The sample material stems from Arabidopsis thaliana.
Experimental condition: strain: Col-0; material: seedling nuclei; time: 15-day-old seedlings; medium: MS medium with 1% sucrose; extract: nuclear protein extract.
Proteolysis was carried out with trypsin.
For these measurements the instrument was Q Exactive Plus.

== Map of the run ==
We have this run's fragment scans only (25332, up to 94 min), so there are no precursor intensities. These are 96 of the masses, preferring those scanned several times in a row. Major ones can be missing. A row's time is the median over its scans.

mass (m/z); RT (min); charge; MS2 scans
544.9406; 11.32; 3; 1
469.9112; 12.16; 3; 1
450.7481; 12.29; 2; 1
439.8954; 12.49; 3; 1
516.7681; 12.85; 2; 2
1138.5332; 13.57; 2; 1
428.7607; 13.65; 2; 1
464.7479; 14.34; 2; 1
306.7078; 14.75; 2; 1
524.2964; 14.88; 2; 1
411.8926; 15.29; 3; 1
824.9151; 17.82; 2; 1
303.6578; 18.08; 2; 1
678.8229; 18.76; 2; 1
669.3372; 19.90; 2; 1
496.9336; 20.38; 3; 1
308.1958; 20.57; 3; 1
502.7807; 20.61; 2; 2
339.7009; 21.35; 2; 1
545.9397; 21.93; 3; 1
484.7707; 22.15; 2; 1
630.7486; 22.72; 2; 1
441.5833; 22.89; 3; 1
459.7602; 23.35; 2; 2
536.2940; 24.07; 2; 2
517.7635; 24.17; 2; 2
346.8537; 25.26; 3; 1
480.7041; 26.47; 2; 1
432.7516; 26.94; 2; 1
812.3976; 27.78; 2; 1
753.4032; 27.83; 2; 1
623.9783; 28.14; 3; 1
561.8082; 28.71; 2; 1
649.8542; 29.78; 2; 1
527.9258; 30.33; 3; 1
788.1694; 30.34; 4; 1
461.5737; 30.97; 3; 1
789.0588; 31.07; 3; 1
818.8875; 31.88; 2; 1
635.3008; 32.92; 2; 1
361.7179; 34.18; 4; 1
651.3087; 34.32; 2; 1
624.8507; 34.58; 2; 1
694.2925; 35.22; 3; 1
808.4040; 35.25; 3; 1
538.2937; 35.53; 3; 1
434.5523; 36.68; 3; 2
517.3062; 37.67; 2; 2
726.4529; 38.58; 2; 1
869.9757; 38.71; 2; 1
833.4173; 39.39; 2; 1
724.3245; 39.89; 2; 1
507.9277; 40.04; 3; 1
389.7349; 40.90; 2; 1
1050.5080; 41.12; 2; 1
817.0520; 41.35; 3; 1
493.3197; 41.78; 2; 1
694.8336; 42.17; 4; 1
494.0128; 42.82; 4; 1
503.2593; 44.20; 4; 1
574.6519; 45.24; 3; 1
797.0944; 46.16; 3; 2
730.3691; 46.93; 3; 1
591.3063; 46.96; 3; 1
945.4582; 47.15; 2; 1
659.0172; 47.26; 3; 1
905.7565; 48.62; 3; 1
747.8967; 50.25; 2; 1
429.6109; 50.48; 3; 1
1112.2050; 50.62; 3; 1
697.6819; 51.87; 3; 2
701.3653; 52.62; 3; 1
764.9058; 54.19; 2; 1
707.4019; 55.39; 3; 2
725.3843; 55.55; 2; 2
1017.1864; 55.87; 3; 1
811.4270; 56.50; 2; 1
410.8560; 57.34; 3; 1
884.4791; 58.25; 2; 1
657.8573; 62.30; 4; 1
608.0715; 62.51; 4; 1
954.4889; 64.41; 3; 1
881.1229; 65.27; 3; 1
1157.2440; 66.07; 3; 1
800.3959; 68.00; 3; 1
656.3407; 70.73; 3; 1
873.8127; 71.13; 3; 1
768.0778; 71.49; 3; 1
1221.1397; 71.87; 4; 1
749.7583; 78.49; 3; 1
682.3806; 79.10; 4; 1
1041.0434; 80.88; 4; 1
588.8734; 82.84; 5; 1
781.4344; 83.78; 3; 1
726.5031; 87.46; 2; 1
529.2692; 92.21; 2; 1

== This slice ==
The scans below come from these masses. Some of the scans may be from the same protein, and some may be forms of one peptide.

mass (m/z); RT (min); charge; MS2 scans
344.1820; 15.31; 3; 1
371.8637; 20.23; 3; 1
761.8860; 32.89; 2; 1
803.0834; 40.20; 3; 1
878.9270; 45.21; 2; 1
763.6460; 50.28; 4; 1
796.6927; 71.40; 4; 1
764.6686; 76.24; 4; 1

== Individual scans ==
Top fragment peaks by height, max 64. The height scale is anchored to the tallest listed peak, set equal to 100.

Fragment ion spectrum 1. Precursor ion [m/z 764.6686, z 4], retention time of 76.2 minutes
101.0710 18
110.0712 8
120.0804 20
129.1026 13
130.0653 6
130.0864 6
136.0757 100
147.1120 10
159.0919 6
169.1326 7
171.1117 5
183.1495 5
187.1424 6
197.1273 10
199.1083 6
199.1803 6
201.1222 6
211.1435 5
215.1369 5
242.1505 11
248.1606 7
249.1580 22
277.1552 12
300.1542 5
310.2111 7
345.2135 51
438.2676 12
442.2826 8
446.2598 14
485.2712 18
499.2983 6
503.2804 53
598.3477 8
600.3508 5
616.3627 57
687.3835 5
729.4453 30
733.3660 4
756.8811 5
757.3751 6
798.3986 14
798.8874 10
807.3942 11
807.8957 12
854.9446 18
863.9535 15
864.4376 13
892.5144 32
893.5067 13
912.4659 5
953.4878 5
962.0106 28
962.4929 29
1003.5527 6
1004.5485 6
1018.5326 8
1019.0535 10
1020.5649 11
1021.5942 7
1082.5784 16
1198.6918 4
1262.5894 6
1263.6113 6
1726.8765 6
Candidate: YLASDHFTLVDLHTIPVIQYLLGTPTK - high
Peak assignments:
101.0710 18 Imm-Q
110.0712 8 Imm-H
120.0804 20 Imm-F
129.1026 13 y1-H2O
130.0653 6 unknown
130.0864 6 y1-NH3
136.0757 100 Imm-Y
147.1120 10 y1
159.0919 6 unknown
169.1326 7 PV-CO internal
171.1117 5 LG internal
183.1495 5 IP-CO internal
187.1424 6 TL-CO internal
197.1273 10 PV internal
199.1083 6 TP internal
199.1803 6 unknown
201.1222 6 unknown
211.1435 5 IP internal
215.1369 5 TL internal
242.1505 11 IQ internal
248.1606 7 y2
249.1580 22 a2
277.1552 12 b2
300.1542 5 TPT internal
310.2111 7 IPV internal
345.2135 51 y3
438.2676 12 PVIQ internal
442.2826 8 unknown
446.2598 14 y4
485.2712 18 y5-H2O
499.2983 6 unknown
503.2804 53 y5
598.3477 8 y6-H2O
600.3508 5 unknown
616.3627 57 y6
687.3835 5 unknown
729.4453 30 y7
733.3660 4 unknown
756.8811 5 b13++
757.3751 6 unknown
798.3986 14 b14-H2O++
798.8874 10 unknown
807.3942 11 b14++
807.8957 12 b14++ M+1
854.9446 18 b15-H2O++
863.9535 15 b15++
864.4376 13 unknown
892.5144 32 y8
893.5067 13 unknown
912.4659 5 b16++
953.4878 5 unknown
962.0106 28 b17++
962.4929 29 unknown
1003.5527 6 y9-NH3
1004.5485 6 y9-NH3 M+1
1018.5326 8 b18++
1019.0535 10 unknown
1020.5649 11 y9
1021.5942 7 unknown
1082.5784 16 b19++
1198.6918 4 unknown
1262.5894 6 b11
1263.6113 6 unknown
1726.8765 6 b15

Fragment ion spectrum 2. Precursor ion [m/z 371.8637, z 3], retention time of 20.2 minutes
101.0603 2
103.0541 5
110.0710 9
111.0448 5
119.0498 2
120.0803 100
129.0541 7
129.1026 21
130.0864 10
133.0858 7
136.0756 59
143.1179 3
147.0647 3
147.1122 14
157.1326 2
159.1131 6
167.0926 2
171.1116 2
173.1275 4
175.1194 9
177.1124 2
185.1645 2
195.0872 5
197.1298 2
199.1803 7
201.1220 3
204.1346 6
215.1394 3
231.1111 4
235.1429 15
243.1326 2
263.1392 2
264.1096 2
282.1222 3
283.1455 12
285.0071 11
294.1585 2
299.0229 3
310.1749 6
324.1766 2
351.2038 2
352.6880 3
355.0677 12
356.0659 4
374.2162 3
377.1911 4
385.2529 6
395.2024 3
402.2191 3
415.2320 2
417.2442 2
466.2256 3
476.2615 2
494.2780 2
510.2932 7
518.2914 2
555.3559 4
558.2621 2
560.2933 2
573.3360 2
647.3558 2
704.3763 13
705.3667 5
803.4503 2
Candidate: FYVGHSIYK - high
Peak assignments:
101.0603 2 unknown
103.0541 5 unknown
110.0710 9 Imm-H
111.0448 5 unknown
119.0498 2 unknown
120.0803 100 Imm-F
129.0541 7 unknown
129.1026 21 y1-H2O
130.0864 10 y1-NH3
133.0858 7 unknown
136.0756 59 Imm-Y
143.1179 3 unknown
147.0647 3 unknown
147.1122 14 y1
157.1326 2 unknown
159.1131 6 unknown
167.0926 2 GH-CO internal
171.1116 2 unknown
173.1275 4 SI-CO internal
175.1194 9 unknown
177.1124 2 unknown
185.1645 2 unknown
195.0872 5 GH internal
197.1298 2 unknown
199.1803 7 unknown
201.1220 3 SI internal
204.1346 6 unknown
215.1394 3 unknown
231.1111 4 unknown
235.1429 15 YV-CO internal
243.1326 2 unknown
263.1392 2 YV internal
264.1096 2 unknown
282.1222 3 unknown
283.1455 12 a2
285.0071 11 unknown
294.1585 2 unknown
299.0229 3 unknown
310.1749 6 y2
324.1766 2 y5++
351.2038 2 unknown
352.6880 3 y6++
355.0677 12 unknown
356.0659 4 unknown
374.2162 3 unknown
377.1911 4 unknown
385.2529 6 unknown
395.2024 3 GHSI internal
402.2191 3 y7++
415.2320 2 unknown
417.2442 2 unknown
466.2256 3 unknown
476.2615 2 unknown
494.2780 2 unknown
510.2932 7 y4
518.2914 2 unknown
555.3559 4 unknown
558.2621 2 unknown
560.2933 2 unknown
573.3360 2 unknown
647.3558 2 y5
704.3763 13 y6
705.3667 5 unknown
803.4503 2 y7

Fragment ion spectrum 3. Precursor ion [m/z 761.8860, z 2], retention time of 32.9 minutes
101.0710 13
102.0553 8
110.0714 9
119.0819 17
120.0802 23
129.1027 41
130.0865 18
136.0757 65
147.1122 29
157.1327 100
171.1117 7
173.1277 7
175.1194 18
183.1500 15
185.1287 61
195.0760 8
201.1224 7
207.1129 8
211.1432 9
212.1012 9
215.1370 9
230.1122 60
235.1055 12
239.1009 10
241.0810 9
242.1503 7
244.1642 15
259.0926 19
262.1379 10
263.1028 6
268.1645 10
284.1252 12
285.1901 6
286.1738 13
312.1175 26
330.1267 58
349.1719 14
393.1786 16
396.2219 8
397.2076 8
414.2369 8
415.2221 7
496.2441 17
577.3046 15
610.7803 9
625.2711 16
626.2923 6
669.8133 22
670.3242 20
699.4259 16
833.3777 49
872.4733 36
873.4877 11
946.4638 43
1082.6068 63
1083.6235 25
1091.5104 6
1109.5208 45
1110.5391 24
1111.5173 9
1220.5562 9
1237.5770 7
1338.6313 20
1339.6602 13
Candidate: AITQYIAHEFSDK - high
Peak assignments:
101.0710 13 Imm-Q
102.0553 8 Imm-E
110.0714 9 Imm-H
119.0819 17 unknown
120.0802 23 Imm-F
129.1027 41 y1-H2O
130.0865 18 y1-NH3
136.0757 65 Imm-Y
147.1122 29 y1
157.1327 100 a2
171.1117 7 unknown
173.1277 7 unknown
175.1194 18 unknown
183.1500 15 unknown
185.1287 61 b2
195.0760 8 unknown
201.1224 7 unknown
207.1129 8 FS-CO internal
211.1432 9 unknown
212.1012 9 TQ-H2O internal
215.1370 9 IT internal
230.1122 60 TQ internal
235.1055 12 FS internal
239.1009 10 unknown
241.0810 9 unknown
242.1503 7 unknown
244.1642 15 unknown
259.0926 19 unknown
262.1379 10 y2
263.1028 6 unknown
268.1645 10 b3-H2O
284.1252 12 unknown
285.1901 6 unknown
286.1738 13 b3
312.1175 26 unknown
330.1267 58 unknown
349.1719 14 y3
393.1786 16 TQY internal
396.2219 8 b4-H2O
397.2076 8 b4-NH3
414.2369 8 b4
415.2221 7 unknown
496.2441 17 y4
577.3046 15 b5
610.7803 9 y10-NH3++
625.2711 16 y5
626.2923 6 unknown
669.8133 22 y11++
670.3242 20 unknown
699.4259 16 unknown
833.3777 49 y7
872.4733 36 unknown
873.4877 11 unknown
946.4638 43 y8
1082.6068 63 unknown
1083.6235 25 unknown
1091.5104 6 y9-H2O
1109.5208 45 y9
1110.5391 24 unknown
1111.5173 9 unknown
1220.5562 9 y10-NH3
1237.5770 7 y10
1338.6313 20 y11
1339.6602 13 unknown

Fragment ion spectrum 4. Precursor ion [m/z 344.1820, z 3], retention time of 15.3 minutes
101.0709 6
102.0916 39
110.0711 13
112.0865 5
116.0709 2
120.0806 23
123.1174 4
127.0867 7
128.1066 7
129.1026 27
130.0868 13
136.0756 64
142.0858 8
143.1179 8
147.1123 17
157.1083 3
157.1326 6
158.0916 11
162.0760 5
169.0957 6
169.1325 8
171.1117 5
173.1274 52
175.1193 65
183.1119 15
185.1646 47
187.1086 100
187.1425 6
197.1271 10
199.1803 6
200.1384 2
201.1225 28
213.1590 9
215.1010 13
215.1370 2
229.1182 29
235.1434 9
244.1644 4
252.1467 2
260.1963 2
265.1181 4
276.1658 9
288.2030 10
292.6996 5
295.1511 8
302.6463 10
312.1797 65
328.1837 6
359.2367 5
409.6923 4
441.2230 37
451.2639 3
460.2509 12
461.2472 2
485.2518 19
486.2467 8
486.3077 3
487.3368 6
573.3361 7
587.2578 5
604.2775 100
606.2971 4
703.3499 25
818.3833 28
Candidate: VLDVYEHR - high
Peak assignments:
101.0709 6 unknown
102.0916 39 unknown
110.0711 13 Imm-H
112.0865 5 Imm-R-NH3
116.0709 2 unknown
120.0806 23 unknown
123.1174 4 unknown
127.0867 7 unknown
128.1066 7 unknown
129.1026 27 unknown
130.0868 13 unknown
136.0756 64 Imm-Y
142.0858 8 unknown
143.1179 8 unknown
147.1123 17 unknown
157.1083 3 y1-H2O
157.1326 6 unknown
158.0916 11 y1-NH3
162.0760 5 unknown
169.0957 6 unknown
169.1325 8 unknown
171.1117 5 unknown
173.1274 52 unknown
175.1193 65 y1
183.1119 15 unknown
185.1646 47 a2
187.1086 100 DV-CO internal
187.1425 6 unknown
197.1271 10 unknown
199.1803 6 unknown
200.1384 2 unknown
201.1225 28 LD-CO internal
213.1590 9 b2
215.1010 13 DV internal
215.1370 2 unknown
229.1182 29 LD internal
235.1434 9 unknown
244.1644 4 unknown
252.1467 2 unknown
260.1963 2 unknown
265.1181 4 unknown
276.1658 9 unknown
288.2030 10 unknown
292.6996 5 unknown
295.1511 8 y2-NH3
302.6463 10 y4++
312.1797 65 y2
328.1837 6 b3
359.2367 5 unknown
409.6923 4 y6++
441.2230 37 y3
451.2639 3 unknown
460.2509 12 unknown
461.2472 2 unknown
485.2518 19 unknown
486.2467 8 unknown
486.3077 3 unknown
487.3368 6 unknown
573.3361 7 unknown
587.2578 5 y4-NH3
604.2775 100 y4
606.2971 4 unknown
703.3499 25 y5
818.3833 28 y6

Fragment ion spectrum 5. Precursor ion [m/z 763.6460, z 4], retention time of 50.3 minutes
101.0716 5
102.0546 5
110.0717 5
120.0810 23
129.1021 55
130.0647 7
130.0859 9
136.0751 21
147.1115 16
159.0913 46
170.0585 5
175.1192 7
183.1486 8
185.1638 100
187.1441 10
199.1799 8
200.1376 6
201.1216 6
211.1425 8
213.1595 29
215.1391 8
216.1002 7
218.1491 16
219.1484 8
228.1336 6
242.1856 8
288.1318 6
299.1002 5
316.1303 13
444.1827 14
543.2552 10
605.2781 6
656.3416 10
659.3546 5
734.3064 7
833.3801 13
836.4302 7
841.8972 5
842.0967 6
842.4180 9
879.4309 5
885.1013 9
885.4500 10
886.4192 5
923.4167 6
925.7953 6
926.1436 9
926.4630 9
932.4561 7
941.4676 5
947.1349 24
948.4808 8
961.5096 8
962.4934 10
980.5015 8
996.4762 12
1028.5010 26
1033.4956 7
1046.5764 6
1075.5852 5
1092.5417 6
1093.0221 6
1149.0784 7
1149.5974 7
Candidate: LVWEQVLKPLYGM[+15.9949]TTDKTVVEEEEAK - high
Peak assignments:
101.0716 5 Imm-Q
102.0546 5 Imm-E
110.0717 5 unknown
120.0810 23 unknown
129.1021 55 y1-H2O
130.0647 7 unknown
130.0859 9 y1-NH3
136.0751 21 Imm-Y
147.1115 16 y1
159.0913 46 Imm-W
170.0585 5 unknown
175.1192 7 unknown
183.1486 8 PL-CO internal
185.1638 100 a2
187.1441 10 unknown
199.1799 8 unknown
200.1376 6 y2-H2O
201.1216 6 y2-NH3
211.1425 8 PL internal
213.1595 29 b2
215.1391 8 unknown
216.1002 7 unknown
218.1491 16 y2
219.1484 8 unknown
228.1336 6 QV internal
242.1856 8 LK internal
288.1318 6 WE-CO internal
299.1002 5 unknown
316.1303 13 WE internal
444.1827 14 WEQ internal
543.2552 10 VWEQ internal
605.2781 6 y5
656.3416 10 b5
659.3546 5 unknown
734.3064 7 y6
833.3801 13 y7
836.4302 7 unknown
841.8972 5 y15++
842.0967 6 y22+++
842.4180 9 unknown
879.4309 5 unknown
885.1013 9 y23+++
885.4500 10 unknown
886.4192 5 unknown
923.4167 6 y16++
925.7953 6 unknown
926.1436 9 unknown
926.4630 9 unknown
932.4561 7 y8
941.4676 5 unknown
947.1349 24 y24+++
948.4808 8 unknown
961.5096 8 unknown
962.4934 10 unknown
980.5015 8 unknown
996.4762 12 unknown
1028.5010 26 y18++
1033.4956 7 y9
1046.5764 6 unknown
1075.5852 5 unknown
1092.5417 6 y19++
1093.0221 6 unknown
1149.0784 7 y20++
1149.5974 7 unknown

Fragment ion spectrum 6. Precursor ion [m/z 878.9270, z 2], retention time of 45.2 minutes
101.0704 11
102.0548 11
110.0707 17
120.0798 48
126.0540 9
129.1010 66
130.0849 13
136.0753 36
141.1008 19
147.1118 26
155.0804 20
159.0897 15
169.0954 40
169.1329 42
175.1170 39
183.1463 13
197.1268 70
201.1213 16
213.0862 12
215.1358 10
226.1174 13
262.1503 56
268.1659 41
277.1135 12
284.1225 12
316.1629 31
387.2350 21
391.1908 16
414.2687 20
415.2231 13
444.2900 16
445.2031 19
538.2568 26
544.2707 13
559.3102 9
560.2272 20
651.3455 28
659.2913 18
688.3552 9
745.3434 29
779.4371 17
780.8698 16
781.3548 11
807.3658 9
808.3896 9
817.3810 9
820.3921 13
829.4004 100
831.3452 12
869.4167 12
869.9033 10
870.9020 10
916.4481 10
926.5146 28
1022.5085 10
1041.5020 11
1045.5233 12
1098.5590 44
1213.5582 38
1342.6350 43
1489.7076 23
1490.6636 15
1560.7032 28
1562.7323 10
Candidate: VPAFEDGDFKIFESR - low; VPAFEDGDFKLFESR - low
Leucine and isoleucine cannot be told apart here.
Peak assignments, taking the likeliest candidate:
101.0704 11 unknown
102.0548 11 Imm-E
110.0707 17 unknown
120.0798 48 Imm-F
126.0540 9 unknown
129.1010 66 unknown
130.0849 13 unknown
136.0753 36 unknown
141.1008 19 PA-CO internal
147.1118 26 unknown
155.0804 20 unknown
159.0897 15 unknown
169.0954 40 PA internal
169.1329 42 a2
175.1170 39 y1
183.1463 13 unknown
197.1268 70 b2
201.1213 16 unknown
213.0862 12 unknown
215.1358 10 unknown
226.1174 13 unknown
262.1503 56 y2
268.1659 41 b3
277.1135 12 unknown
284.1225 12 unknown
316.1629 31 PAF internal
387.2350 21 unknown
391.1908 16 y3
414.2687 20 unknown
415.2231 13 unknown
444.2900 16 unknown
445.2031 19 PAFE internal
538.2568 26 y4
544.2707 13 b5
559.3102 9 unknown
560.2272 20 unknown
651.3455 28 y5
659.2913 18 b6
688.3552 9 unknown
745.3434 29 y12++
779.4371 17 y6
780.8698 16 y13++
781.3548 11 unknown
807.3658 9 unknown
808.3896 9 unknown
817.3810 9 unknown
820.3921 13 y14-H2O++
829.4004 100 y14++
831.3452 12 b8
869.4167 12 unknown
869.9033 10 unknown
870.9020 10 unknown
916.4481 10 unknown
926.5146 28 y7
1022.5085 10 unknown
1041.5020 11 unknown
1045.5233 12 unknown
1098.5590 44 y9
1213.5582 38 unknown
1342.6350 43 y11
1489.7076 23 y12
1490.6636 15 unknown
1560.7032 28 y13
1562.7323 10 unknown

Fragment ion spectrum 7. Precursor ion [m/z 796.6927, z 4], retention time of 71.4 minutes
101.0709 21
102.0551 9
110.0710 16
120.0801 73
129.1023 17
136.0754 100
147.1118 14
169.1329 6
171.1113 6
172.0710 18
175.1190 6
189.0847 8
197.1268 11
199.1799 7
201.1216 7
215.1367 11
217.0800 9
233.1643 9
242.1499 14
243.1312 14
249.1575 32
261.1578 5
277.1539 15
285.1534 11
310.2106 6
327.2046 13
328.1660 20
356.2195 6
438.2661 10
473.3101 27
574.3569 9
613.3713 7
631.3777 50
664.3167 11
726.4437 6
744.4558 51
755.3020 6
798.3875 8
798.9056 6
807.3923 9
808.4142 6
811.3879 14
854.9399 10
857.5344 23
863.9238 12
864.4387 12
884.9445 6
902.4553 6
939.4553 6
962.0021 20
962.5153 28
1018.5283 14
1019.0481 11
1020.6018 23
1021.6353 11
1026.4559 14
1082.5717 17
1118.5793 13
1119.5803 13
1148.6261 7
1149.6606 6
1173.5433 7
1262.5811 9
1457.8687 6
Compared with scan 1, the neutral mass is about 128.10 Da heavier. Shared peaks include scan 1's b2, b11, b14++, b17++, b18++, b19++ and y1. Moved by the same mass: that scan's y3 to 473.31 (y4 here), y4 to 574.36 (y5 here), y5 to 631.38 (y6 here), y6 to 744.46 (y7 here), y7 to 857.53 (y8 here).
Candidate: YLASDHFTLVDLHTIPVIQYLLGTPTKK - fairly high
Peak assignments:
101.0709 21 Imm-Q
102.0551 9 unknown
110.0710 16 Imm-H
120.0801 73 Imm-F
129.1023 17 y1-H2O
136.0754 100 Imm-Y
147.1118 14 y1
169.1329 6 PV-CO internal
171.1113 6 LG internal
172.0710 18 unknown
175.1190 6 unknown
189.0847 8 unknown
197.1268 11 PV internal
199.1799 7 unknown
201.1216 7 unknown
215.1367 11 TL internal
217.0800 9 unknown
233.1643 9 unknown
242.1499 14 IQ internal
243.1312 14 unknown
249.1575 32 a2
261.1578 5 unknown
277.1539 15 b2
285.1534 11 unknown
310.2106 6 IPV internal
327.2046 13 unknown
328.1660 20 unknown
356.2195 6 unknown
438.2661 10 PVIQ internal
473.3101 27 y4
574.3569 9 y5
613.3713 7 y6-H2O
631.3777 50 y6
664.3167 11 unknown
726.4437 6 y7-H2O
744.4558 51 y7
755.3020 6 unknown
798.3875 8 b14-H2O++
798.9056 6 unknown
807.3923 9 b14++
808.4142 6 unknown
811.3879 14 unknown
854.9399 10 b15-H2O++
857.5344 23 y8
863.9238 12 b15++
864.4387 12 unknown
884.9445 6 unknown
902.4553 6 unknown
939.4553 6 unknown
962.0021 20 b17++
962.5153 28 unknown
1018.5283 14 b18++
1019.0481 11 unknown
1020.6018 23 y9
1021.6353 11 unknown
1026.4559 14 unknown
1082.5717 17 b19++
1118.5793 13 unknown
1119.5803 13 unknown
1148.6261 7 unknown
1149.6606 6 unknown
1173.5433 7 unknown
1262.5811 9 b11
1457.8687 6 y13

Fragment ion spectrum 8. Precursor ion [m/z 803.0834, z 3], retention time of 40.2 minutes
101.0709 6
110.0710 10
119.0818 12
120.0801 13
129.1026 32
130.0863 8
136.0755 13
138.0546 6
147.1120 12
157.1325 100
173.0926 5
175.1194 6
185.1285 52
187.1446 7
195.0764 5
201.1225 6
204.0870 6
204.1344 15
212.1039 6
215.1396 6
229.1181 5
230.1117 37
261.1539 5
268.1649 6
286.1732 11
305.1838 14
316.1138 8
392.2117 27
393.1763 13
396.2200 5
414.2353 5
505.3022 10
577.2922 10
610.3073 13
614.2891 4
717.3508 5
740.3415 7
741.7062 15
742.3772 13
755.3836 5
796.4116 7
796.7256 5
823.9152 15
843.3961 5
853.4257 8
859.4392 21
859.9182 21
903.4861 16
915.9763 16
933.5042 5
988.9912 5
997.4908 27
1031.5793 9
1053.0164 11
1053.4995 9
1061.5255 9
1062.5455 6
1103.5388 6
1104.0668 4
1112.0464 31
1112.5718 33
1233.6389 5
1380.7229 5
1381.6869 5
Compared with scan 3, this peptide measures about 884.47 Da heavier. The peaks in common include that scan's b2, b3, b4, b5 and y1. Shifted by that mass, divided by the ion's charge: that scan's y3 to 1233.64 (y12 here), y4 to 1380.72 (y13 here), y11++ to 1112.05 (y20++ here).
Candidate: AITQYIAHEFSDKGNNLLSTGK - high
Peak assignments:
101.0709 6 Imm-Q
110.0710 10 Imm-H
119.0818 12 unknown
120.0801 13 Imm-F
129.1026 32 y1-H2O
130.0863 8 y1-NH3
136.0755 13 Imm-Y
138.0546 6 unknown
147.1120 12 y1
157.1325 100 a2
173.0926 5 unknown
175.1194 6 unknown
185.1285 52 b2
187.1446 7 IT-CO internal
195.0764 5 unknown
201.1225 6 LS internal
204.0870 6 unknown
204.1344 15 y2
212.1039 6 TQ-H2O internal
215.1396 6 IT internal
229.1181 5 unknown
230.1117 37 TQ internal
261.1539 5 unknown
268.1649 6 b3-H2O
286.1732 11 b3
305.1838 14 y3
316.1138 8 unknown
392.2117 27 y4
393.1763 13 TQY internal
396.2200 5 b4-H2O
414.2353 5 b4
505.3022 10 y5
577.2922 10 b5
610.3073 13 unknown
614.2891 4 unknown
717.3508 5 unknown
740.3415 7 unknown
741.7062 15 y20+++
742.3772 13 unknown
755.3836 5 y14++
796.4116 7 unknown
796.7256 5 unknown
823.9152 15 y15++
843.3961 5 unknown
853.4257 8 unknown
859.4392 21 y16++
859.9182 21 unknown
903.4861 16 y9
915.9763 16 y17++
933.5042 5 unknown
988.9912 5 y18-NH3++
997.4908 27 y18++
1031.5793 9 y10
1053.0164 11 y19-NH3++
1053.4995 9 unknown
1061.5255 9 y19++
1062.5455 6 unknown
1103.5388 6 y20-NH3++
1104.0668 4 unknown
1112.0464 31 y20++
1112.5718 33 unknown
1233.6389 5 y12
1380.7229 5 y13
1381.6869 5 unknown

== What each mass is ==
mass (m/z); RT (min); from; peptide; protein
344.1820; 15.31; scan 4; VLDVYEHR; GSTF6 (or a close relative)
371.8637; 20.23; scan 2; FYVGHSIYK; WHY1 (or a close relative)
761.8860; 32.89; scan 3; AITQYIAHEFSDK; GSTF6
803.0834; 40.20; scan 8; AITQYIAHEFSDKGNNLLSTGK; GSTF6
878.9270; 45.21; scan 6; VPAFEDGDFKIFESR (I or L uncertain); GSTF6 (or a close relative)
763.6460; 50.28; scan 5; LVWEQVLKPLYGM[+15.9949]TTDKTVVEEEEAK; GSTF6 (or a close relative)
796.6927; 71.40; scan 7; YLASDHFTLVDLHTIPVIQYLLGTPTKK; GSTF6
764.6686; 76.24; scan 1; YLASDHFTLVDLHTIPVIQYLLGTPTK; GSTF6

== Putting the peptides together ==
- Scans 1, 3, 4, 5, 6, 7 and 8: 7 peptides of Glutathione S-transferase F6 (GSTF6, P42760). These scans cover residues 55-91, 114-139, 143-150 and 156-183 of its 208 residues. 3 of the peptides could also come from a close relative.